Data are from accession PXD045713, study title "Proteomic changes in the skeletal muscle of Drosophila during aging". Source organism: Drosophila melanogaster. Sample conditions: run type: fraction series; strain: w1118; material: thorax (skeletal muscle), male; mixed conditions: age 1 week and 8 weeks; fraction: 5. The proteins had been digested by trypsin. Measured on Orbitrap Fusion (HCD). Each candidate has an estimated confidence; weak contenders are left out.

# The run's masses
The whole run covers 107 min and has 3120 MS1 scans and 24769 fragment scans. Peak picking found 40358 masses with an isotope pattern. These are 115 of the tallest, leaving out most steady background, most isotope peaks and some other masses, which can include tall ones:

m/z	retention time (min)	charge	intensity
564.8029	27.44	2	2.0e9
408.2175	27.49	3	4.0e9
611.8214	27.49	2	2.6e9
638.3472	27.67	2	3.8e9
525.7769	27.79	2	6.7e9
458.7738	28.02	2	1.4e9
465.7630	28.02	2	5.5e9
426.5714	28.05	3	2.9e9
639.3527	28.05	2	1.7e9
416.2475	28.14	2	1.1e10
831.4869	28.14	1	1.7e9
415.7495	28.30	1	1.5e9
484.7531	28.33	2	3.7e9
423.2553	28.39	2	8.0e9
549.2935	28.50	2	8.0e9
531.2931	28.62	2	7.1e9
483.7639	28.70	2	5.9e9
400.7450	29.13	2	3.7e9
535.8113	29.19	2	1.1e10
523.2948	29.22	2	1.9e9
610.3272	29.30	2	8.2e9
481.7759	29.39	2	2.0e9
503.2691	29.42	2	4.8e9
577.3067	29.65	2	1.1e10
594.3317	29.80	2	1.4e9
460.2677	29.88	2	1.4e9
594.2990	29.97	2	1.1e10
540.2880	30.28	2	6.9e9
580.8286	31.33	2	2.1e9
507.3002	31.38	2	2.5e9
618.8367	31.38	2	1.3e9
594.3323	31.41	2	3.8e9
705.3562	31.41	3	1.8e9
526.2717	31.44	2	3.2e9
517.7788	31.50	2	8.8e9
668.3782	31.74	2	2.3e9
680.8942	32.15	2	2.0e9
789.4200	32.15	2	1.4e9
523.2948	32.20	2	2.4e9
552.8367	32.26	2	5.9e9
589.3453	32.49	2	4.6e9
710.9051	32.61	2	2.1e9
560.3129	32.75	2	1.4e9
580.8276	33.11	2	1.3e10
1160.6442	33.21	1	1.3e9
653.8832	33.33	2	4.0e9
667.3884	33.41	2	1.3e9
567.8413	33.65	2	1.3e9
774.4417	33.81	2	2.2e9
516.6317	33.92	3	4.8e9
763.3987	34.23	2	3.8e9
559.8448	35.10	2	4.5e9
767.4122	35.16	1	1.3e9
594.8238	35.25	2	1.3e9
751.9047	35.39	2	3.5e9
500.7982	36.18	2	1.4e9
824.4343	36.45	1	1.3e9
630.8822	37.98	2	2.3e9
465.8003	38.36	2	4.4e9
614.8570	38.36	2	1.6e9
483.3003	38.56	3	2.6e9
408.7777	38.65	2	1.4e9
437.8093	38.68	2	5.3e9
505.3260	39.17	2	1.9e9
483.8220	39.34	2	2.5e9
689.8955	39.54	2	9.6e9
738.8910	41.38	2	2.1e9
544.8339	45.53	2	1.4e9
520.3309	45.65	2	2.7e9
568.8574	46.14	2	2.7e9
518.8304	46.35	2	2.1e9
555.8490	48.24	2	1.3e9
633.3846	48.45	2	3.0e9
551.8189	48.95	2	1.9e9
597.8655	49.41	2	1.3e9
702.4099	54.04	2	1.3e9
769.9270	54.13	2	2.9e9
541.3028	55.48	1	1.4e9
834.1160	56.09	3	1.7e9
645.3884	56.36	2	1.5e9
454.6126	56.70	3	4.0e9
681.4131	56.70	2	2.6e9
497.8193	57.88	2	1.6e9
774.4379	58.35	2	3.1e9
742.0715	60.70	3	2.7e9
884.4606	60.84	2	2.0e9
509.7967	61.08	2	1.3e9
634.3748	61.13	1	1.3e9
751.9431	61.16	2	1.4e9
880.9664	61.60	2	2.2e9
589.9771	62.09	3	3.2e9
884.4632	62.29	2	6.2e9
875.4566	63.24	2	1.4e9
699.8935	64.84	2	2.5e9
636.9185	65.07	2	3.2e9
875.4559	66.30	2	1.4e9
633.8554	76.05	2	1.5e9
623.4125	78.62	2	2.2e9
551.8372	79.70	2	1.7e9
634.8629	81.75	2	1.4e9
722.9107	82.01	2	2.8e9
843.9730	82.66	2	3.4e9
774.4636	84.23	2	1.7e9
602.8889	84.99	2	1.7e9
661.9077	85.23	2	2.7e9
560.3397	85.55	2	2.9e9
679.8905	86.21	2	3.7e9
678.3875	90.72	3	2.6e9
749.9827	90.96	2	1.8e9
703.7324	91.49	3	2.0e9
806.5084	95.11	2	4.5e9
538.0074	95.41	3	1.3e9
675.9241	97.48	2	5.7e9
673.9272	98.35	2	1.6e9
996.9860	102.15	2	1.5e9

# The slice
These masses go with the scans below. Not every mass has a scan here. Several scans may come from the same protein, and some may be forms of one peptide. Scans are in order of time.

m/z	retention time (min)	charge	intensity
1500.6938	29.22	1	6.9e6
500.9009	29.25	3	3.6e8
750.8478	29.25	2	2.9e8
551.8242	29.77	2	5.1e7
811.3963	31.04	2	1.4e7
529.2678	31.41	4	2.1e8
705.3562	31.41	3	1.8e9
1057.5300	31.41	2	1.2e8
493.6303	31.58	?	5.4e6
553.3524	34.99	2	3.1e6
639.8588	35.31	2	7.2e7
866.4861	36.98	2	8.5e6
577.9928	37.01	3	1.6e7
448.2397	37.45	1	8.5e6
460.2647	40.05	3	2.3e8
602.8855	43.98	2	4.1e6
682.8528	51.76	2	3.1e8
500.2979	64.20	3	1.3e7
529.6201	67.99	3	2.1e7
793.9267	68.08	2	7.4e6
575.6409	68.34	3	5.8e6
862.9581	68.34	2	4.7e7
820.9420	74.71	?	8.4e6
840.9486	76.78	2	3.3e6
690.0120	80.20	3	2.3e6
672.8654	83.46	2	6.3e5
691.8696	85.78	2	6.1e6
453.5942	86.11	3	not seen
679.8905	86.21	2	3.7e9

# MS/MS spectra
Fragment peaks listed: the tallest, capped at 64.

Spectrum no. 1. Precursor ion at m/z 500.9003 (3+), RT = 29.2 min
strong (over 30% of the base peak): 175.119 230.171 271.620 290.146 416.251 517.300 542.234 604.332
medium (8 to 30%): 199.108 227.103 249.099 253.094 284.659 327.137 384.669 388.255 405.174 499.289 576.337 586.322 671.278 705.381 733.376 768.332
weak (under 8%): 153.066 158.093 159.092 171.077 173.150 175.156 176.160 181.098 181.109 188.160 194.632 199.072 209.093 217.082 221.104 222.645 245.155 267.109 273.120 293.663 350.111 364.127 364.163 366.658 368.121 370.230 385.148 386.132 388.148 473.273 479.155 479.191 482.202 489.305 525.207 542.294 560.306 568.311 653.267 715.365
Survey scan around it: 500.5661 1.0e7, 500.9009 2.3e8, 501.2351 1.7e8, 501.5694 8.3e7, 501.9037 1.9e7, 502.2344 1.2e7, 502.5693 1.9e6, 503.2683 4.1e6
Proposed peptide: [+229.1629]-WTSEPEHDDR
Probability correct: 0.99
Competing matches: none found
Protein: Cytochrome c1, heme protein, mitochondrial (Cyt-c1, Q9VRL0)
Annotation: 175.119 y1 | 290.146 y2 | 405.174 y3 | 542.234 y4 | 271.620 y4^2 | 671.278 y5 | 768.332 y6 | 384.669 y6^2 | 416.251 b1 | 517.300 b2 | 604.332 b3 | 733.376 b4 | 158.093 y1-NH3 | 273.120 y2-NH3 | 388.148 y3-NH3 | 525.207 y4-NH3 | 653.267 y5-H2O | 327.137 y5-H2O^2 | 499.289 b2-H2O | 586.322 b3-H2O | 715.365 b4-H2O | 388.255 a1 | 489.305 a2 | 576.337 a3 | 705.381 a4 | 199.072 internal SE-H2O | 199.108 internal EP-CO | 209.093 internal EP-H2O | 217.082 internal SE | 227.103 internal EP | 249.099 internal EH-H2O | 253.094 internal HD | 267.109 internal EH | 364.163 internal PEH | 368.121 internal HDD | 479.191 internal PEHD | 159.092 W immonium | 230.171 intact tag

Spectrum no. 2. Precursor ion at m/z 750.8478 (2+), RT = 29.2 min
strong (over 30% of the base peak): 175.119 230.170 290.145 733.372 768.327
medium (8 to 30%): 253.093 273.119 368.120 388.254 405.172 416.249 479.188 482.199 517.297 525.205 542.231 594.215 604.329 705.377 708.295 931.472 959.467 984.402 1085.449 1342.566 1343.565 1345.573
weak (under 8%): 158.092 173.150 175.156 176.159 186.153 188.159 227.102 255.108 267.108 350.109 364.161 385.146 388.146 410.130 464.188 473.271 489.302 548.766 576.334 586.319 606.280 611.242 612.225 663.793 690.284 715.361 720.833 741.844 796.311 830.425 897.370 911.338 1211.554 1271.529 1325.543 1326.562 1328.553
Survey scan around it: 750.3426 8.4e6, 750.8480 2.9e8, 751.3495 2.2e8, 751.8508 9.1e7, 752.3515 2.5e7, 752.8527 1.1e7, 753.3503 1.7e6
Same neutral mass as scan 1, in a different charge state and at about the same time. Shared peaks include that scan's b2, b3, b4, y1, y2, y3, y4 and y6.
Proposed peptide: [+229.1629]-WTSEPEHDDR
Probability correct: 0.99
Competing matches: none found
Protein: Cytochrome c1, heme protein, mitochondrial (Cyt-c1, Q9VRL0)
Annotation: 175.119 y1 | 290.145 y2 | 405.172 y3 | 542.231 y4 | 768.327 y6 | 897.370 y7 | 984.402 y8 | 1085.449 y9 | 416.249 b1 | 517.297 b2 | 604.329 b3 | 733.372 b4 | 830.425 b5 | 959.467 b6 | 548.766 b7^2 | 1211.554 b8 | 606.280 b8^2 | 663.793 b9^2 | 158.092 y1-NH3 | 273.119 y2-NH3 | 388.146 y3-NH3 | 525.205 y4-NH3 | 586.319 b3-H2O | 715.361 b4-H2O | 388.254 a1 | 489.302 a2 | 576.334 a3 | 705.377 a4 | 931.472 a6 | 741.844 prec-H2O^2 | 227.102 internal EP | 253.093 internal HD | 267.108 internal EH | 364.161 internal PEH | 368.120 internal HDD | 479.188 internal PEHD | 594.215 internal PEHDD | 230.170 intact tag

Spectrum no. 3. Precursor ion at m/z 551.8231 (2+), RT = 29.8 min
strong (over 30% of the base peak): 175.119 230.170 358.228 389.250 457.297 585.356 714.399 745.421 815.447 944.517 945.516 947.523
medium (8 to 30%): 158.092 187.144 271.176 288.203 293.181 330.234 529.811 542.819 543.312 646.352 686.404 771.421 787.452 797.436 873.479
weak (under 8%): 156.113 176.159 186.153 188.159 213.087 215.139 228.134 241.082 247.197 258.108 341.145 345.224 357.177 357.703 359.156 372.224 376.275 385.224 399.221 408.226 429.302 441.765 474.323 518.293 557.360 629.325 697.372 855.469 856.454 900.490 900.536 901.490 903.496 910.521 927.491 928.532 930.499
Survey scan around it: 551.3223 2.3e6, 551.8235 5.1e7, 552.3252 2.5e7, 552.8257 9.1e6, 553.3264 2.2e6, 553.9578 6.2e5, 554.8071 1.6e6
Proposed peptide: [+229.1629]-QVQETIR
Probability correct: 0.99
Competing matches: none found
Protein: Enhancer of mRNA-decapping protein 4 homolog (Ge-1, Q9VKK1)
Annotation: 175.119 y1 | 288.203 y2 | 389.250 y3 | 518.293 y4 | 646.352 y5 | 745.421 y6 | 358.228 b1 | 457.297 b2 | 585.356 b3 | 714.399 b4 | 815.447 b5 | 928.532 b6 | 158.092 y1-NH3 | 271.176 y2-NH3 | 372.224 y3-NH3 | 629.325 y5-NH3 | 697.372 b4-NH3 | 797.436 b5-H2O | 910.521 b6-H2O | 330.234 a1 | 429.302 a2 | 557.360 a3 | 686.404 a4 | 787.452 a5 | 900.536 a6 | 542.819 prec-H2O^2 | 543.312 prec-NH3^2 | 187.144 internal TI-CO | 215.139 internal TI | 228.134 internal VQ | 258.108 internal QE | 341.145 internal QET-H2O | 357.177 internal VQE | 359.156 internal QET | 230.170 intact tag

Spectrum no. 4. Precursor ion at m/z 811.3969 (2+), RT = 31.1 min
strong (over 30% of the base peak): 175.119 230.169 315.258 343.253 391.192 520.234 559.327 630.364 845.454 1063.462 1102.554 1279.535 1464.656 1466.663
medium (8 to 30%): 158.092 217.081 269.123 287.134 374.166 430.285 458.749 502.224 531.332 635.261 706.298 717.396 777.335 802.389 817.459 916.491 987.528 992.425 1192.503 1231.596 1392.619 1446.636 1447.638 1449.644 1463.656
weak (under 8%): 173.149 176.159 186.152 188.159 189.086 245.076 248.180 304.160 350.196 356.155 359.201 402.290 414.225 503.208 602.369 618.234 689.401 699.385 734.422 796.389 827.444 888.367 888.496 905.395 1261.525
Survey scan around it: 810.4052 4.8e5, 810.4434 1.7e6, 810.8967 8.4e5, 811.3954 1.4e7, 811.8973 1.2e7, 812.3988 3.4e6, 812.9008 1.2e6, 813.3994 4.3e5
Proposed peptide: [+229.1629]-LSEASQAADESER
Probability correct: 0.99
Competing matches: none found
Protein: Tropomyosin-1, isoforms 33/34 (Tm1, P49455)
Annotation: 175.119 y1 | 304.160 y2 | 391.192 y3 | 520.234 y4 | 635.261 y5 | 706.298 y6 | 777.335 y7 | 905.395 y8 | 992.425 y9 | 1063.462 y10 | 1192.503 y11 | 1279.535 y12 | 343.253 b1 | 430.285 b2 | 559.327 b3 | 630.364 b4 | 717.396 b5 | 845.454 b6 | 916.491 b7 | 987.528 b8 | 1102.554 b9 | 1231.596 b10 | 158.092 y1-NH3 | 287.134 y2-NH3 | 374.166 y3-NH3 | 502.224 y4-H2O | 503.208 y4-NH3 | 618.234 y5-NH3 | 888.367 y8-NH3 | 1261.525 y12-H2O | 699.385 b5-H2O | 827.444 b6-H2O | 315.258 a1 | 402.290 a2 | 531.332 a3 | 602.369 a4 | 689.401 a5 | 817.459 a6 | 888.496 a7 | 802.389 prec-H2O^2 | 189.086 internal SE-CO | 217.081 internal SE | 245.076 internal DE | 230.169 intact tag

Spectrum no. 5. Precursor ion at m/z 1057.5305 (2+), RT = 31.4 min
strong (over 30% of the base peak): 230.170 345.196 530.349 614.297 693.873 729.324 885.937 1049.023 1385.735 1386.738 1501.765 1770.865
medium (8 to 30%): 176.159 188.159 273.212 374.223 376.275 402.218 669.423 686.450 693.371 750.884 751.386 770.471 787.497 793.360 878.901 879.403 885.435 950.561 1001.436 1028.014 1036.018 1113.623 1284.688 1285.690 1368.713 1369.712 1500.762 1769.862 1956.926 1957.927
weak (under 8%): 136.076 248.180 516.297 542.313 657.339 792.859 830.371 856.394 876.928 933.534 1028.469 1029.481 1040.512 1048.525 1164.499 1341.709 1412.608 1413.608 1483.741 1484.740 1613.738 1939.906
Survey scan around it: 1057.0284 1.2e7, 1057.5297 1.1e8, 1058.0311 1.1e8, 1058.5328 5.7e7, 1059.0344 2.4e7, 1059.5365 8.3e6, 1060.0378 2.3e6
Proposed peptide: [+229.1629]-DGPDDTGNYYTRPGK[+229.1629]
Probability correct: 0.99
Competing matches: none found
Protein: Cytochrome c1, heme protein, mitochondrial (Cyt-c1, Q9VRL0)
Annotation: 376.275 y1 | 530.349 y3 | 686.450 y4 | 787.497 y5 | 950.561 y6 | 1113.623 y7 | 1284.688 y9 | 1385.735 y10 | 693.371 y10^2 | 1500.762 y11 | 750.884 y11^2 | 1769.862 y14 | 885.435 y14^2 | 345.196 b1 | 402.218 b2 | 614.297 b4 | 729.324 b5 | 830.371 b6 | 1001.436 b8 | 1164.499 b9 | 792.859 b12^2 | 669.423 y4-NH3 | 770.471 y5-NH3 | 933.534 y6-NH3 | 1368.713 y10-NH3 | 1483.741 y11-NH3 | 876.928 y14-NH3^2 | 374.223 a2 | 1048.525 prec-H2O^2 | 1049.023 prec-NH3^2 | 136.076 Y immonium | 230.170 intact tag | 693.873 y10^2 13C | 751.386 y11^2 13C | 793.360 b12^2 13C | 1285.690 y9 13C | 1369.712 y10-NH3 13C | 1386.738 y10 13C | 1484.740 y11-NH3 13C | 1501.765 y11 13C | 1770.865 y14 13C

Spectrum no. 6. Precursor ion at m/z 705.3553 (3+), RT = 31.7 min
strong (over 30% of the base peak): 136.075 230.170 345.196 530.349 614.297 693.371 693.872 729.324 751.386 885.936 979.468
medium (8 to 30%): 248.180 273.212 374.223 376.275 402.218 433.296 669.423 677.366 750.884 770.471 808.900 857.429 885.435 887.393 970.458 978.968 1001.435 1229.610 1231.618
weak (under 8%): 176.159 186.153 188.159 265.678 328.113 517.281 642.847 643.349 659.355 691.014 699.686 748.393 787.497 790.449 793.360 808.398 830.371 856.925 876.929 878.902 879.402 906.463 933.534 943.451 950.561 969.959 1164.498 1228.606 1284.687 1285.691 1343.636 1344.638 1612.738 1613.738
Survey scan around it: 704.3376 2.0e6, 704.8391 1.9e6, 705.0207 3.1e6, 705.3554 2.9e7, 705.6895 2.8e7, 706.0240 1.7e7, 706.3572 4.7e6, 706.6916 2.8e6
Same neutral mass as scan 5, at another charge and at about the same time. Shared peaks include scan 5's y1, y3, y5, y6, y9, y10^2, y11^2 and y14^2.
Proposed peptide: [+229.1629]-DGPDDTGNYYTRPGK[+229.1629]
Probability correct: 0.99
Competing matches: none found
Protein: Cytochrome c1, heme protein, mitochondrial (Cyt-c1, Q9VRL0)
Annotation: 376.275 y1 | 433.296 y2 | 530.349 y3 | 265.678 y3^2 | 787.497 y5 | 950.561 y6 | 1284.687 y9 | 642.847 y9^2 | 693.371 y10^2 | 750.884 y11^2 | 808.398 y12^2 | 856.925 y13^2 | 885.435 y14^2 | 345.196 b1 | 402.218 b2 | 614.297 b4 | 729.324 b5 | 830.371 b6 | 887.393 b7 | 1001.435 b8 | 1164.498 b9 | 669.423 y4-NH3 | 770.471 y5-NH3 | 933.534 y6-NH3 | 876.929 y14-NH3^2 | 374.223 a2 | 699.686 prec-NH3^3 | 328.113 internal PDD | 136.075 Y immonium | 230.170 intact tag | 643.349 y9^2 13C | 693.872 y10^2 13C | 751.386 y11^2 13C | 808.900 y12^2 13C | 857.429 y13^2 13C | 1285.691 y9 13C

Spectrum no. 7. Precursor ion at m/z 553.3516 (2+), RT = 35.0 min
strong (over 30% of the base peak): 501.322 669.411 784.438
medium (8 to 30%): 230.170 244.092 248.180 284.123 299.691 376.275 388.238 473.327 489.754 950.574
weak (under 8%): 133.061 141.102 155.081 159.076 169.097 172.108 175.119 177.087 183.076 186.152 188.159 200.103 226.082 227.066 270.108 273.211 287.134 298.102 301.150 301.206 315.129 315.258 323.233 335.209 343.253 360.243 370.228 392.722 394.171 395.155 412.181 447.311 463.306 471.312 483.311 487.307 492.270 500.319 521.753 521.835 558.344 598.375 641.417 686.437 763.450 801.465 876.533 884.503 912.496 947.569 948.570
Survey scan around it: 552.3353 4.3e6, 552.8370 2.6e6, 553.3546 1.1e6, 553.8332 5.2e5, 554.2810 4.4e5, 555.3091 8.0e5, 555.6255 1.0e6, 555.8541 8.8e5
Proposed peptide: [+229.1629]-LGSATAK[+229.1629]
Probability correct: 0.55
Competing matches: [+229.1629]-ISGATAK[+229.1629], 0.30
Different peptides fit this precursor.
Protein: Tropomyosin-1, isoforms 33/34 (Tm1, P49455), if the peptide is right
Annotation (best match): 376.275 y1 | 447.311 y2 | 763.450 y6 | 343.253 b1 | 487.307 b3 | 558.344 b4 | 315.258 a1 | 230.170 intact tag

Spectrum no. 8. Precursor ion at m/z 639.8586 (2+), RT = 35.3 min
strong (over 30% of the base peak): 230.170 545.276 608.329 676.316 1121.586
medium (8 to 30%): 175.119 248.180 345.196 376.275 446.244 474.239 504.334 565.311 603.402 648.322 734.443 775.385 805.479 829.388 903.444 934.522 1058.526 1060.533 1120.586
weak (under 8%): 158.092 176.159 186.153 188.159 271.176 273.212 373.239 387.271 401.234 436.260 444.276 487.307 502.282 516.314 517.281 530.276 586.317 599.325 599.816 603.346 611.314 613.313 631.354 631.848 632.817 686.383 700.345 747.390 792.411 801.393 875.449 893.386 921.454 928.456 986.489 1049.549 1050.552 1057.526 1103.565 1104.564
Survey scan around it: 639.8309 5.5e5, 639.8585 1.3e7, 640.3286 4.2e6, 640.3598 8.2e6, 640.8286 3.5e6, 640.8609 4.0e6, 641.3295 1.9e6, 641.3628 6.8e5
Proposed peptide: [+229.1629]-DEAMVQK[+229.1629]
Probability correct: 0.99
Competing matches: none found
Protein: EG:152A3.5 protein (Fbgn0003116;pn protein) (pn, O18399)
Annotation: 376.275 y1 | 504.334 y2 | 603.402 y3 | 734.443 y4 | 805.479 y5 | 934.522 y6 | 345.196 b1 | 474.239 b2 | 545.276 b3 | 676.316 b4 | 775.385 b5 | 903.444 b6 | 487.307 y2-NH3 | 446.244 a2 | 517.281 a3 | 648.322 a4 | 747.390 a5 | 875.449 a6 | 230.170 intact tag
Further peaks fit a co-eluting peptide: [+229.1629]-GNEM[+15.9949]SEVLR (2+), giving 175.119 y1 | 387.271 y3 | 401.234 b2 | 516.314 y4 | 530.276 b3 | 603.346 y5 | 893.386 b6

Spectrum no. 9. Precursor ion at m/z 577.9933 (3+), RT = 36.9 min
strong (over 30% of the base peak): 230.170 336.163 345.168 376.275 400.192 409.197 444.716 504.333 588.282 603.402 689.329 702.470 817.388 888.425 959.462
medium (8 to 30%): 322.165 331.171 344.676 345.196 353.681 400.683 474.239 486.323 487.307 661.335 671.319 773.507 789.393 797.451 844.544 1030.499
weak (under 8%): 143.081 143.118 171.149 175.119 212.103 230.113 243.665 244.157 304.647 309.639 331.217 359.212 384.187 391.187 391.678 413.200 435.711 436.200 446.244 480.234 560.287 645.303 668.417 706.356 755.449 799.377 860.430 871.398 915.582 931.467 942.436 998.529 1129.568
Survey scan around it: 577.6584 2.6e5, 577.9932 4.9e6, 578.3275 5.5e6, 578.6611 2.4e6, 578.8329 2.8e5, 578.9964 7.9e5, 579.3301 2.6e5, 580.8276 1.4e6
Proposed peptide: [+229.1629]-DENTQAAAVVQK[+229.1629]
Probability correct: 0.99
Competing matches: none found
Protein: E3 ubiquitin-protein ligase lubel (LUBEL, Q8IPJ3)
Annotation: 376.275 y1 | 504.333 y2 | 603.402 y3 | 702.470 y4 | 773.507 y5 | 844.544 y6 | 915.582 y7 | 345.196 b1 | 474.239 b2 | 588.282 b3 | 689.329 b4 | 817.388 b5 | 888.425 b6 | 959.462 b7 | 1030.499 b8 | 1129.568 b9 | 486.323 y2-H2O | 487.307 y2-NH3 | 244.157 y2-NH3^2 | 671.319 b4-H2O | 799.377 b5-H2O | 871.398 b6-NH3 | 942.436 b7-NH3 | 446.244 a2 | 560.287 a3 | 661.335 a4 | 789.393 a5 | 860.430 a6 | 931.467 a7 | 143.081 internal AA | 212.103 internal TQ-H2O | 230.113 internal TQ | 230.170 intact tag

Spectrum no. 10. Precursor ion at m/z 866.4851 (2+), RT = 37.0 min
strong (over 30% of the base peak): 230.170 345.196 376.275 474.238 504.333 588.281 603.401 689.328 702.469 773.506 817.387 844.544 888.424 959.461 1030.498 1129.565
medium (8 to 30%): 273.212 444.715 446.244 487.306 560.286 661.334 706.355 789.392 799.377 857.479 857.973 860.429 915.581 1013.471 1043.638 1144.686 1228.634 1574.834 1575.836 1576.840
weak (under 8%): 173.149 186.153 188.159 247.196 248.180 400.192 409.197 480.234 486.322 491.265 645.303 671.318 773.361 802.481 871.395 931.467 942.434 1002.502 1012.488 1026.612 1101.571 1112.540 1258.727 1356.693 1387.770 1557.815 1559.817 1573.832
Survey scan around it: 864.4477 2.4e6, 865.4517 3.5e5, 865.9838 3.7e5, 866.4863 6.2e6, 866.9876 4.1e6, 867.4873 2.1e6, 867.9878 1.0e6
Same neutral mass as scan 9, at another charge and at about the same time. Recurring here: that scan's b9, y1, y2, y3, y4, y5, y6 and y7.
Proposed peptide: [+229.1629]-DENTQAAAVVQK[+229.1629]
Probability correct: 0.99
Competing matches: none found
Protein: E3 ubiquitin-protein ligase lubel (LUBEL, Q8IPJ3)
Annotation: 376.275 y1 | 504.333 y2 | 603.401 y3 | 702.469 y4 | 773.506 y5 | 844.544 y6 | 915.581 y7 | 1043.638 y8 | 1144.686 y9 | 1258.727 y10 | 1387.770 y11 | 345.196 b1 | 474.238 b2 | 588.281 b3 | 689.328 b4 | 817.387 b5 | 888.424 b6 | 959.461 b7 | 1030.498 b8 | 1129.565 b9 | 1228.634 b10 | 1356.693 b11 | 486.322 y2-H2O | 487.306 y2-NH3 | 1026.612 y8-NH3 | 671.318 b4-H2O | 799.377 b5-H2O | 871.395 b6-NH3 | 942.434 b7-NH3 | 1012.488 b8-H2O | 1013.471 b8-NH3 | 1112.540 b9-NH3 | 446.244 a2 | 560.286 a3 | 661.334 a4 | 789.392 a5 | 860.429 a6 | 931.467 a7 | 1002.502 a8 | 1101.571 a9 | 857.479 prec-H2O^2 | 857.973 prec-NH3^2 | 230.170 intact tag

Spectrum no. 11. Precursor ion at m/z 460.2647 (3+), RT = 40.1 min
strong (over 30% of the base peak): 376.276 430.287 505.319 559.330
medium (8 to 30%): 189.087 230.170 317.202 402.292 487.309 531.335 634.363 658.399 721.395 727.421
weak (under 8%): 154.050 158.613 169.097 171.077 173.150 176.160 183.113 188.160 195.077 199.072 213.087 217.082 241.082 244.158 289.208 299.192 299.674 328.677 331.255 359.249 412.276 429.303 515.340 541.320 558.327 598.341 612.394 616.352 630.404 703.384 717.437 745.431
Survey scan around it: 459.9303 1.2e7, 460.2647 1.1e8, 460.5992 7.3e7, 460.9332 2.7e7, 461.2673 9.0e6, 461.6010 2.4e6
Proposed peptide: [+229.1629]-SLEVSEEK[+229.1629]
Probability correct: 0.99
Competing matches: none found
Protein: Tropomyosin-1, isoforms 33/34 (Tm1, P49455) (or a close relative)
Annotation: 376.276 y1 | 505.319 y2 | 634.363 y3 | 721.395 y4 | 317.202 b1 | 430.287 b2 | 559.330 b3 | 658.399 b4 | 745.431 b5 | 359.249 y1-NH3 | 487.309 y2-H2O | 244.158 y2-H2O^2 | 616.352 y3-H2O | 703.384 y4-H2O | 412.276 b2-H2O | 541.320 b3-H2O | 727.421 b5-H2O | 289.208 a1 | 402.292 a2 | 531.335 a3 | 630.404 a4 | 717.437 a5 | 189.087 internal SE-CO | 199.072 internal SE-H2O | 217.082 internal SE | 230.170 intact tag

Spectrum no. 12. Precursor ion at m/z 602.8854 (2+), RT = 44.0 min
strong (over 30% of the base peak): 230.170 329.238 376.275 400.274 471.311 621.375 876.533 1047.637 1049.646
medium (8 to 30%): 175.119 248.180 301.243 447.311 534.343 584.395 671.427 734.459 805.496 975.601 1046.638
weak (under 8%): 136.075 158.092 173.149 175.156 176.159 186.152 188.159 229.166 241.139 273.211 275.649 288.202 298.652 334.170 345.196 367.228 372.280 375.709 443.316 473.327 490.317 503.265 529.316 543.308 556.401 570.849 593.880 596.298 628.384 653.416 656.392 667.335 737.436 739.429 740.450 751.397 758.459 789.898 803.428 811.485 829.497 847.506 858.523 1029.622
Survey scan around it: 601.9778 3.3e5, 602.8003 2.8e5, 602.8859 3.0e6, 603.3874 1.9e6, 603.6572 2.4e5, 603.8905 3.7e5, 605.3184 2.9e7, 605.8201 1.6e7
Proposed peptide: [+229.1629]-VAAISSAK[+229.1629]
Probability correct: 0.99
Competing matches: none found
Protein: Dynactin subunit 2 (DCTN2-p50, Q7K2D2)
Annotation: 376.275 y1 | 447.311 y2 | 534.343 y3 | 621.375 y4 | 734.459 y5 | 805.496 y6 | 876.533 y7 | 329.238 b1 | 400.274 b2 | 471.311 b3 | 584.395 b4 | 671.427 b5 | 758.459 b6 | 829.497 b7 | 858.523 y7-H2O | 653.416 b5-H2O | 740.450 b6-H2O | 811.485 b7-H2O | 301.243 a1 | 372.280 a2 | 443.316 a3 | 556.401 a4 | 593.880 prec-H2O^2 | 230.170 intact tag

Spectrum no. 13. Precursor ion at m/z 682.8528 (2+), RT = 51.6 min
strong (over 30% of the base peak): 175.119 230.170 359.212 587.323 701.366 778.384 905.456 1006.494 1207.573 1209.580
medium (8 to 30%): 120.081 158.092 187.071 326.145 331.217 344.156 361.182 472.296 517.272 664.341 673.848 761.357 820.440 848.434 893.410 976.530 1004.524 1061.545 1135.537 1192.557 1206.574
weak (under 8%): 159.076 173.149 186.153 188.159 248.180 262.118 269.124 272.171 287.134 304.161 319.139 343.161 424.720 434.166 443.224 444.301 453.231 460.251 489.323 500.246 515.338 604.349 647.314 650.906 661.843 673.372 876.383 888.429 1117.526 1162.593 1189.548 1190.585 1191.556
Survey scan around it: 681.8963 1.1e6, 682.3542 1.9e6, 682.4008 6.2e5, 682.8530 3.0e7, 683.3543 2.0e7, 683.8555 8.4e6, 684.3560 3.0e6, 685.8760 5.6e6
Proposed peptide: [+229.1629]-ELDNFGVGER
Probability correct: 0.99
Competing matches: none found
Protein: RE74917p (tobi, Q9VBR6)
Annotation: 175.119 y1 | 304.161 y2 | 361.182 y3 | 460.251 y4 | 517.272 y5 | 664.341 y6 | 778.384 y7 | 893.410 y8 | 1006.494 y9 | 359.212 b1 | 472.296 b2 | 587.323 b3 | 701.366 b4 | 848.434 b5 | 905.456 b6 | 1004.524 b7 | 1061.545 b8 | 1190.585 b9 | 158.092 y1-NH3 | 287.134 y2-NH3 | 344.156 y3-NH3 | 443.224 y4-NH3 | 500.246 y5-NH3 | 647.314 y6-NH3 | 761.357 y7-NH3 | 876.383 y8-NH3 | 888.429 b6-NH3 | 331.217 a1 | 444.301 a2 | 673.372 a4 | 820.440 a5 | 976.530 a7 | 1162.593 a9 | 673.848 prec-H2O^2 | 159.076 internal GE-CO | 187.071 internal GE | 262.118 internal NF | 319.139 internal NFG | 343.161 internal LDN | 434.166 internal DNFG | 120.081 F immonium | 230.170 intact tag

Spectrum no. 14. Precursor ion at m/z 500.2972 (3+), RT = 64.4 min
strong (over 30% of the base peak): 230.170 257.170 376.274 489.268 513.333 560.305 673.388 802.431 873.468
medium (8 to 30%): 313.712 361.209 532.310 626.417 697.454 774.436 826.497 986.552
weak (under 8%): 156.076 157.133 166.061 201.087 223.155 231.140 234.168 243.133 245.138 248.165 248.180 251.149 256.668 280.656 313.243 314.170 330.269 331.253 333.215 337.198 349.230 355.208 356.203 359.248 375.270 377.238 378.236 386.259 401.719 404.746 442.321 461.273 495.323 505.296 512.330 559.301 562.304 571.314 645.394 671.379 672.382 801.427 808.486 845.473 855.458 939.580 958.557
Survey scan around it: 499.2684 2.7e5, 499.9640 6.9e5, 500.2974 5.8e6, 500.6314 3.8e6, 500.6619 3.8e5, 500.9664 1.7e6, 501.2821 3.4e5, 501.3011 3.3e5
Proposed peptide: [+229.1629]-MQALEALHK[+229.1629]
Probability correct: 0.99
Competing matches: none found
Protein: Dynactin subunit 2 (DCTN2-p50, Q7K2D2)
Annotation: 376.274 y1 | 513.333 y2 | 257.170 y2^2 | 626.417 y3 | 313.712 y3^2 | 697.454 y4 | 349.230 y4^2 | 826.497 y5 | 939.580 y6 | 361.209 b1 | 489.268 b2 | 560.305 b3 | 673.388 b4 | 802.431 b5 | 873.468 b6 | 986.552 b7 | 562.304 b8^2 | 359.248 y1-NH3 | 495.323 y2-H2O | 808.486 y5-H2O | 404.746 y5-H2O^2 | 855.458 b6-H2O | 333.215 a1 | 461.273 a2 | 532.310 a3 | 645.394 a4 | 774.436 a5 | 845.473 a6 | 958.557 a7 | 201.087 internal EA | 223.155 internal LH-CO | 243.133 internal LE | 251.149 internal LH | 314.170 internal ALE | 230.170 intact tag

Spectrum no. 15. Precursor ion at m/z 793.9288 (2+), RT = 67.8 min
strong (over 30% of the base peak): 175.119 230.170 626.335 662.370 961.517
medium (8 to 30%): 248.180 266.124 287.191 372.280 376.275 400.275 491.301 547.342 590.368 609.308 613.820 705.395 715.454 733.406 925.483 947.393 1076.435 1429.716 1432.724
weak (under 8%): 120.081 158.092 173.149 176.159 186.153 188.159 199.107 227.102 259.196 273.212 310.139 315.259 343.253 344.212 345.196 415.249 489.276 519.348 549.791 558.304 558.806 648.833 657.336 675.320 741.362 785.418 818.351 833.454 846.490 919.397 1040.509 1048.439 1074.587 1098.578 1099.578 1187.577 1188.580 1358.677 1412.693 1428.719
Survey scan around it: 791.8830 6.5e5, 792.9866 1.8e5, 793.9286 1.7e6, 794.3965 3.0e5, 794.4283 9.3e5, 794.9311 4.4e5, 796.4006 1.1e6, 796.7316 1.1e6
Proposed peptide: [+229.1629]-GLFDALDHQSVR
Probability correct: 0.99
Competing matches: none found
Protein: Cytochrome c1, heme protein, mitochondrial (Cyt-c1, Q9VRL0)
Annotation: 175.119 y1 | 489.276 y4 | 626.335 y5 | 741.362 y6 | 925.483 y8 | 1040.509 y9 | 1187.577 y10 | 287.191 b1 | 400.275 b2 | 547.342 b3 | 662.370 b4 | 733.406 b5 | 846.490 b6 | 961.517 b7 | 1098.578 b8 | 549.791 b8^2 | 613.820 b9^2 | 657.336 b10^2 | 158.092 y1-NH3 | 609.308 y5-NH3 | 259.196 a1 | 372.280 a2 | 519.348 a3 | 785.418 prec-NH3^2 | 266.124 internal HQ | 120.081 F immonium | 230.170 intact tag | 1099.578 b8 13C | 1188.580 y10 13C

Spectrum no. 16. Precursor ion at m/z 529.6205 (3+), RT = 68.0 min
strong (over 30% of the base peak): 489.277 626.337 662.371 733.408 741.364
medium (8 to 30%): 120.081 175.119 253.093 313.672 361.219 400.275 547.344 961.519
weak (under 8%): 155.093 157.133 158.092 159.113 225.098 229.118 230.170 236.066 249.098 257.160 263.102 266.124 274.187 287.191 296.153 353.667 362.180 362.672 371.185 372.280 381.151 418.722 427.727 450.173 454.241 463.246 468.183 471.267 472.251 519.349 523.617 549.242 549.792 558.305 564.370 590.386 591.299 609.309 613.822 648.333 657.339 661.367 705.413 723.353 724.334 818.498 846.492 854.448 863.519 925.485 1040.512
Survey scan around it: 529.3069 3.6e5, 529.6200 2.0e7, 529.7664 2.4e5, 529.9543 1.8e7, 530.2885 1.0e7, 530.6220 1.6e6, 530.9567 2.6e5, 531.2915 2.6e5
The same neutral mass as scan 15, at another charge and at about the same time. The peaks in common include scan 15's b9^2, b10^2, y1, y4, y5, y6, y8 and y9.
Proposed peptide: [+229.1629]-GLFDALDHQSVR
Probability correct: 0.99
Competing matches: none found
Protein: Cytochrome c1, heme protein, mitochondrial (Cyt-c1, Q9VRL0)
Annotation: 175.119 y1 | 274.187 y2 | 361.219 y3 | 489.277 y4 | 626.337 y5 | 313.672 y5^2 | 741.364 y6 | 371.185 y6^2 | 854.448 y7 | 427.727 y7^2 | 925.485 y8 | 463.246 y8^2 | 1040.512 y9 | 287.191 b1 | 400.275 b2 | 547.344 b3 | 662.371 b4 | 733.408 b5 | 846.492 b6 | 961.519 b7 | 549.792 b8^2 | 613.822 b9^2 | 657.339 b10^2 | 158.092 y1-NH3 | 257.160 y2-NH3 | 471.267 y4-H2O | 472.251 y4-NH3 | 609.309 y5-NH3 | 723.353 y6-H2O | 724.334 y6-NH3 | 362.180 y6-H2O^2 | 362.672 y6-NH3^2 | 418.722 y7-H2O^2 | 454.241 y8-H2O^2 | 648.333 b10-H2O^2 | 372.280 a2 | 519.349 a3 | 705.413 a5 | 818.498 a6 | 523.617 prec-H2O^3 | 225.098 internal DH-CO | 229.118 internal LD | 253.093 internal DH | 263.102 internal FD | 266.124 internal HQ | 381.151 internal DHQ | 468.183 internal DHQS | 120.081 F immonium | 230.170 intact tag

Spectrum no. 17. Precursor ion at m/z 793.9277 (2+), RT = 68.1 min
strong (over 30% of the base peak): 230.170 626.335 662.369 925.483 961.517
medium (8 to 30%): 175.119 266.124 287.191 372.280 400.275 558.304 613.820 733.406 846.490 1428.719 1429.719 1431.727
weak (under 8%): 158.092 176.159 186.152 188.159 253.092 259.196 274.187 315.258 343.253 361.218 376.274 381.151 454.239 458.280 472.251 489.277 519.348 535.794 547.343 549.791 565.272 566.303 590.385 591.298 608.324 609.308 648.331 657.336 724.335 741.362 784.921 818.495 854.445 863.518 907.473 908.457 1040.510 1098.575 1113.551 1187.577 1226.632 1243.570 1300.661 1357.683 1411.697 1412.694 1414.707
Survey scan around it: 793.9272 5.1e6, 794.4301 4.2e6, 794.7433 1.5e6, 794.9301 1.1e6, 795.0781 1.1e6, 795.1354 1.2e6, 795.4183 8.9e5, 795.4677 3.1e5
The same neutral mass as scan 16, in a different charge state and at about the same time. Recurring here: scan 16's y2, y3, y4, y5, y6, y7, y8 and y9.
Proposed peptide: [+229.1629]-GLFDALDHQSVR
Probability correct: 0.99
Competing matches: none found
Protein: Cytochrome c1, heme protein, mitochondrial (Cyt-c1, Q9VRL0)
Annotation: 175.119 y1 | 274.187 y2 | 361.218 y3 | 489.277 y4 | 626.335 y5 | 741.362 y6 | 854.445 y7 | 925.483 y8 | 1040.510 y9 | 1187.577 y10 | 1300.661 y11 | 287.191 b1 | 400.275 b2 | 547.343 b3 | 662.369 b4 | 733.406 b5 | 846.490 b6 | 961.517 b7 | 1098.575 b8 | 549.791 b8^2 | 1226.632 b9 | 613.820 b9^2 | 657.336 b10^2 | 158.092 y1-NH3 | 472.251 y4-NH3 | 608.324 y5-H2O | 609.308 y5-NH3 | 724.335 y6-NH3 | 907.473 y8-H2O | 908.457 y8-NH3 | 454.239 y8-H2O^2 | 648.331 b10-H2O^2 | 259.196 a1 | 372.280 a2 | 519.348 a3 | 818.495 a6 | 784.921 prec-H2O^2 | 253.092 internal DH | 266.124 internal HQ | 381.151 internal DHQ | 230.170 intact tag

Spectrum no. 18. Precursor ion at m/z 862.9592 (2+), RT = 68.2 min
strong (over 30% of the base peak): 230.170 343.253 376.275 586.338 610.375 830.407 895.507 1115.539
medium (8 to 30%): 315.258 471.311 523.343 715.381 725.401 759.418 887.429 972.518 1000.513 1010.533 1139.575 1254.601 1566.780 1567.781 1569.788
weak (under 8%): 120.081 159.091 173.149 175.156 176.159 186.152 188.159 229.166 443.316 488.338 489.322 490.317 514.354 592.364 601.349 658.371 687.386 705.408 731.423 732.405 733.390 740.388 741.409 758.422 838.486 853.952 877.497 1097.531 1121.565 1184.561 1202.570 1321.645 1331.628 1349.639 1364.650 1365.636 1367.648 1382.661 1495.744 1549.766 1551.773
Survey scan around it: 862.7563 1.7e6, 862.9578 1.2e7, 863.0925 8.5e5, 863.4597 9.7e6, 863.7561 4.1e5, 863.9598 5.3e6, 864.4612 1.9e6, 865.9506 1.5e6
Proposed peptide: [+229.1629]-LQDEDGIDSFK[+229.1629]
Probability correct: 0.99
Competing matches: none found
Protein: RE74917p (tobi, Q9VBR6)
Annotation: 376.275 y1 | 523.343 y2 | 610.375 y3 | 725.401 y4 | 838.486 y5 | 895.507 y6 | 1010.533 y7 | 1139.575 y8 | 1254.601 y9 | 1382.661 y10 | 343.253 b1 | 471.311 b2 | 586.338 b3 | 715.381 b4 | 830.407 b5 | 887.429 b6 | 1000.513 b7 | 1115.539 b8 | 1202.570 b9 | 1349.639 b10 | 592.364 y3-H2O | 877.497 y6-H2O | 1121.565 y8-H2O | 1364.650 y10-H2O | 1365.636 y10-NH3 | 1097.531 b8-H2O | 1184.561 b9-H2O | 1331.628 b10-H2O | 315.258 a1 | 443.316 a2 | 687.386 a4 | 972.518 a7 | 1321.645 a10 | 853.952 prec-H2O^2 | 120.081 F immonium | 230.170 intact tag

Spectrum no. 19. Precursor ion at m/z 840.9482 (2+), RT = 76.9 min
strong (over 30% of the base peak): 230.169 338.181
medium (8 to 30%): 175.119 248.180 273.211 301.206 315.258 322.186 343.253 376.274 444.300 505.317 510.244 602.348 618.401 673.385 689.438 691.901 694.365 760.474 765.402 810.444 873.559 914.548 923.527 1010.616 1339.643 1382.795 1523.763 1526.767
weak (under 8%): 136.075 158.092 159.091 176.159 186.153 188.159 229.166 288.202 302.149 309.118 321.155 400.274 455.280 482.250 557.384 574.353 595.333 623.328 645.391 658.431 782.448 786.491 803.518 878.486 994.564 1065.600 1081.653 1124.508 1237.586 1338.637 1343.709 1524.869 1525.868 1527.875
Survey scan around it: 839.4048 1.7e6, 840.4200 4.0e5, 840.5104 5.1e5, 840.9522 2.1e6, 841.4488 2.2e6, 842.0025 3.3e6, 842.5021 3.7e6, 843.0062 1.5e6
Proposed peptide: [+229.1629]-LTLTQQWQDYR
Probability correct: 0.99
Competing matches: none found
Protein: Coiled-coil domain-containing protein 22 homolog (CG9951, Q9VVB4)
Annotation: 175.119 y1 | 338.181 y2 | 1124.508 y8 | 1237.586 y9 | 1338.637 y10 | 343.253 b1 | 444.300 b2 | 557.384 b3 | 658.431 b4 | 786.491 b5 | 914.548 b6 | 1343.709 b9 | 158.092 y1-NH3 | 321.155 y2-NH3 | 315.258 a1 | 136.075 Y immonium | 159.091 W immonium | 230.169 intact tag | 1339.643 y10 13C

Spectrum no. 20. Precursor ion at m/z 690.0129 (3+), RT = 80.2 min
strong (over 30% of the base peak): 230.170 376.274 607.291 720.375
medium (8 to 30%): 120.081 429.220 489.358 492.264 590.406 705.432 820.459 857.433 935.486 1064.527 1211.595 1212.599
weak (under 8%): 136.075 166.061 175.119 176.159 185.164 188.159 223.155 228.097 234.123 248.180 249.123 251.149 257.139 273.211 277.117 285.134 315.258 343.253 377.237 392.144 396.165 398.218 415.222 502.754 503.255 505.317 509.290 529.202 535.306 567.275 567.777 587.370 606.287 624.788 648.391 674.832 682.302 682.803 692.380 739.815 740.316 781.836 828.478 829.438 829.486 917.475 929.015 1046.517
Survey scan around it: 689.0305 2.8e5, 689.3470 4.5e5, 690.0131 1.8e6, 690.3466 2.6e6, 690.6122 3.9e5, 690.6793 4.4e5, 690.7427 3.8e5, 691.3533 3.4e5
Proposed peptide: [+229.1629]-FDDIHFEDDDTLK[+229.1629]
Probability correct: 0.99
Competing matches: none found
Protein: Dual 3',5'-cyclic-AMP and -GMP phosphodiesterase 11 (Pde11, Q9VJ79)
Annotation: 376.274 y1 | 489.358 y2 | 590.406 y3 | 705.432 y4 | 820.459 y5 | 935.486 y6 | 1064.527 y7 | 1211.595 y8 | 674.832 y9^2 | 377.237 b1 | 492.264 b2 | 607.291 b3 | 720.375 b4 | 857.433 b5 | 429.220 b5^2 | 502.754 b6^2 | 567.275 b7^2 | 624.788 b8^2 | 682.302 b9^2 | 739.815 b10^2 | 917.475 y6-H2O | 1046.517 y7-H2O | 692.380 a4 | 829.438 a5 | 223.155 internal IH-CO | 249.123 internal FE-CO | 251.149 internal IH | 257.139 internal HF-CO | 277.117 internal FE | 285.134 internal HF | 392.144 internal FED | 398.218 internal IHF | 529.202 internal HFED | 120.081 F immonium | 230.170 intact tag | 567.777 b7^2 13C | 682.803 b9^2 13C | 740.316 b10^2 13C | 1212.599 y8 13C

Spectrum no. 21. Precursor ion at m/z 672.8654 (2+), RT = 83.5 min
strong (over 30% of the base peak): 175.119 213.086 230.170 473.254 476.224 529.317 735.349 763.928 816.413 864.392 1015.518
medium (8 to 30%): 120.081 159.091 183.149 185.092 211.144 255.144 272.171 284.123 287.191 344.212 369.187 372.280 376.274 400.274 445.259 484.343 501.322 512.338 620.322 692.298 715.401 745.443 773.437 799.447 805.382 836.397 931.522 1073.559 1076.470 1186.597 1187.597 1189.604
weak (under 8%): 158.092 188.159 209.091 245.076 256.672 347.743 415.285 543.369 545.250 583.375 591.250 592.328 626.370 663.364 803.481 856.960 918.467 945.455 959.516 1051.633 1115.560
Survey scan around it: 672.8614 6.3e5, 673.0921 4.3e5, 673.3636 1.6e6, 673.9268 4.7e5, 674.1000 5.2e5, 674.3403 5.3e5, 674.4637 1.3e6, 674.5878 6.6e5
Proposed peptide: [+229.1629]-GLEPFWNPR
Probability correct: 0.99
Competing matches: none found
Protein: Tropomyosin-1, isoforms 33/34 (Tm1, P49455)
Annotation: 175.119 y1 | 272.171 y2 | 816.413 y6 | 945.455 y7 | 287.191 b1 | 400.274 b2 | 529.317 b3 | 626.370 b4 | 773.437 b5 | 959.516 b6 | 1073.559 b7 | 158.092 y1-NH3 | 255.144 y2-NH3 | 369.187 y3-NH3 | 372.280 a2 | 501.322 a3 | 745.443 a5 | 931.522 a6 | 545.250 internal PFWN | 120.081 F immonium | 159.091 W immonium | 230.170 intact tag

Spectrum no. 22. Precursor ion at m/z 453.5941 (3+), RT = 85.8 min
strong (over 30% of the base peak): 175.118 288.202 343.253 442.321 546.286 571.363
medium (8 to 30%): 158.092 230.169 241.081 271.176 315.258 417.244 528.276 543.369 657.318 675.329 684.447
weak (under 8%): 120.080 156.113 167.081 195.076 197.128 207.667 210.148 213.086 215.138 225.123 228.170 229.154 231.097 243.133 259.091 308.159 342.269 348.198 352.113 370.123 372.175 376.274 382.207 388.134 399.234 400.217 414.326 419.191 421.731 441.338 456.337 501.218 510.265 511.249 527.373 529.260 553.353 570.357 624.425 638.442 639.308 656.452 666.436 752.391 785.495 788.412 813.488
Proposed peptide: [+229.1629]-IVELEEELR
Probability correct: 0.99
Competing matches: none found
Protein: Tropomyosin-1, isoforms 33/34 (Tm1, P49455)
Annotation: 175.118 y1 | 288.202 y2 | 417.244 y3 | 546.286 y4 | 675.329 y5 | 788.412 y6 | 343.253 b1 | 442.321 b2 | 571.363 b3 | 684.447 b4 | 813.488 b5 | 158.092 y1-NH3 | 271.176 y2-NH3 | 399.234 y3-H2O | 400.217 y3-NH3 | 528.276 y4-H2O | 529.260 y4-NH3 | 657.318 y5-H2O | 553.353 b3-H2O | 666.436 b4-H2O | 315.258 a1 | 414.326 a2 | 543.369 a3 | 656.452 a4 | 785.495 a5 | 215.138 internal EL-CO | 225.123 internal EL-H2O | 231.097 internal EE-CO | 241.081 internal EE-H2O | 243.133 internal EL | 259.091 internal EE | 370.123 internal EEE-H2O | 372.175 internal ELE | 388.134 internal EEE | 501.218 internal ELEE | 230.169 intact tag

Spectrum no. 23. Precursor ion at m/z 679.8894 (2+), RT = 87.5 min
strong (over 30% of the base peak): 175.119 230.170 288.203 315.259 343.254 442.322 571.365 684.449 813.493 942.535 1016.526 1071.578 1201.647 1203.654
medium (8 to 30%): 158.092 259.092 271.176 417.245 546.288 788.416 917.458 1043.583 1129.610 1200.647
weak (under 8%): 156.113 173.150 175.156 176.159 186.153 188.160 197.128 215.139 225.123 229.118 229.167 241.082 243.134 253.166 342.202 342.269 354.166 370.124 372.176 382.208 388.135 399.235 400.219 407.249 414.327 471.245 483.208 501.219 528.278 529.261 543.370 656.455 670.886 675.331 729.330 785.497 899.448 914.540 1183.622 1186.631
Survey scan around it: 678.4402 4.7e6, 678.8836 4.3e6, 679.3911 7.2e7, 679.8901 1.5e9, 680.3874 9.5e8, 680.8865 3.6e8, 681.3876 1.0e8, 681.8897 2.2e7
Same neutral mass as scan 22, at another charge, but 2 min later. Shared peaks include scan 22's b4, b5, y1, y2, y3, y4, y5 and y6.
Proposed peptide: [+229.1629]-IVELEEELR
Probability correct: 0.99
Competing matches: none found
Protein: Tropomyosin-1, isoforms 33/34 (Tm1, P49455)
Annotation: 175.119 y1 | 288.203 y2 | 417.245 y3 | 546.288 y4 | 675.331 y5 | 788.416 y6 | 917.458 y7 | 1016.526 y8 | 343.254 b1 | 442.322 b2 | 571.365 b3 | 684.449 b4 | 813.493 b5 | 942.535 b6 | 1071.578 b7 | 158.092 y1-NH3 | 271.176 y2-NH3 | 399.235 y3-H2O | 400.219 y3-NH3 | 528.278 y4-H2O | 529.261 y4-NH3 | 899.448 y7-H2O | 315.259 a1 | 414.327 a2 | 543.370 a3 | 656.455 a4 | 785.497 a5 | 914.540 a6 | 1043.583 a7 | 670.886 prec-H2O^2 | 215.139 internal EL-CO | 225.123 internal EL-H2O | 229.118 internal VE | 241.082 internal EE-H2O | 243.134 internal EL | 259.092 internal EE | 342.202 internal VEL | 354.166 internal ELE-H2O | 370.124 internal EEE-H2O | 372.176 internal ELE | 388.135 internal EEE | 471.245 internal VELE | 501.219 internal ELEE | 230.170 intact tag

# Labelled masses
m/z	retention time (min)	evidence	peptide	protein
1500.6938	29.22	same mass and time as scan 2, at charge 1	[+229.1629]-WTSEPEHDDR	Cyt-c1
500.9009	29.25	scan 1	[+229.1629]-WTSEPEHDDR	Cyt-c1
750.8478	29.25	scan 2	[+229.1629]-WTSEPEHDDR	Cyt-c1
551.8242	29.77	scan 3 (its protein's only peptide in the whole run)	[+229.1629]-QVQETIR	Ge-1 (rests on one peptide)
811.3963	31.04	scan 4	[+229.1629]-LSEASQAADESER	Tm1
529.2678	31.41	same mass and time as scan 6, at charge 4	[+229.1629]-DGPDDTGNYYTRPGK[+229.1629]	Cyt-c1
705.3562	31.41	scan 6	[+229.1629]-DGPDDTGNYYTRPGK[+229.1629]	Cyt-c1
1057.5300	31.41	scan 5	[+229.1629]-DGPDDTGNYYTRPGK[+229.1629]	Cyt-c1
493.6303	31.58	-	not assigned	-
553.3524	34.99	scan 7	[+229.1629]-LGSATAK[+229.1629] (uncertain)	Tm1, if the peptide is right
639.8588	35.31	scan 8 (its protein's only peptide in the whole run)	[+229.1629]-DEAMVQK[+229.1629]	EG:152A3.5 protein (Fbgn0003116;pn protein) (O18399) (rests on one peptide)
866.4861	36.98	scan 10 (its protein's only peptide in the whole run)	[+229.1629]-DENTQAAAVVQK[+229.1629]	LUBEL (rests on one peptide)
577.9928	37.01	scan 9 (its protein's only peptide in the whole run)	[+229.1629]-DENTQAAAVVQK[+229.1629]	LUBEL (rests on one peptide)
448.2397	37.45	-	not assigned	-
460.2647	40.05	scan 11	[+229.1629]-SLEVSEEK[+229.1629]	Tm1 (or a close relative)
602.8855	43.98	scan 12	[+229.1629]-VAAISSAK[+229.1629]	DCTN2-p50
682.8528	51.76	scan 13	[+229.1629]-ELDNFGVGER	tobi
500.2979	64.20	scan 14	[+229.1629]-MQALEALHK[+229.1629]	DCTN2-p50
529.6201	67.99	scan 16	[+229.1629]-GLFDALDHQSVR	Cyt-c1
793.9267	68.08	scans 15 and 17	[+229.1629]-GLFDALDHQSVR	Cyt-c1
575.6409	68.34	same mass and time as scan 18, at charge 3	[+229.1629]-LQDEDGIDSFK[+229.1629]	tobi
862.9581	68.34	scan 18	[+229.1629]-LQDEDGIDSFK[+229.1629]	tobi
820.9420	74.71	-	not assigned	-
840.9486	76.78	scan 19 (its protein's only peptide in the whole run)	[+229.1629]-LTLTQQWQDYR	CG9951 (rests on one peptide)
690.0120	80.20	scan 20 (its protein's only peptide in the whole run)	[+229.1629]-FDDIHFEDDDTLK[+229.1629]	Pde11 (rests on one peptide)
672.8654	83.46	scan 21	[+229.1629]-GLEPFWNPR	Tm1
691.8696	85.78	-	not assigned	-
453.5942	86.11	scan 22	[+229.1629]-IVELEEELR	Tm1
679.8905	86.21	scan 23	[+229.1629]-IVELEEELR	Tm1

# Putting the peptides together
- Scans 1, 2, 5, 6, 15, 16 and 17: 3 peptides of Cytochrome c1, heme protein, mitochondrial (Cyt-c1, Q9VRL0). These scans cover residues 81-92, 137-151 and 257-266 of its 307 residues.
- Scans 4, 11, 21, 22 and 23: 4 peptides of Tropomyosin-1, isoforms 33/34 (Tm1, P49455). These scans cover residues 113-125, 190-198, 206-213 and 284-292 of its 518 residues. 1 of the peptides could also come from a close relative. Scan 7 may belong here too.
- Scans 12 and 14: 2 peptides of Dynactin subunit 2 (DCTN2-p50, Q7K2D2). These scans cover residues 310-318 and 373-380 of its 380 residues.
- Scans 13 and 18: 2 peptides of RE74917p (tobi, Q9VBR6). These scans cover residues 161-170 and 394-404 of its 657 residues.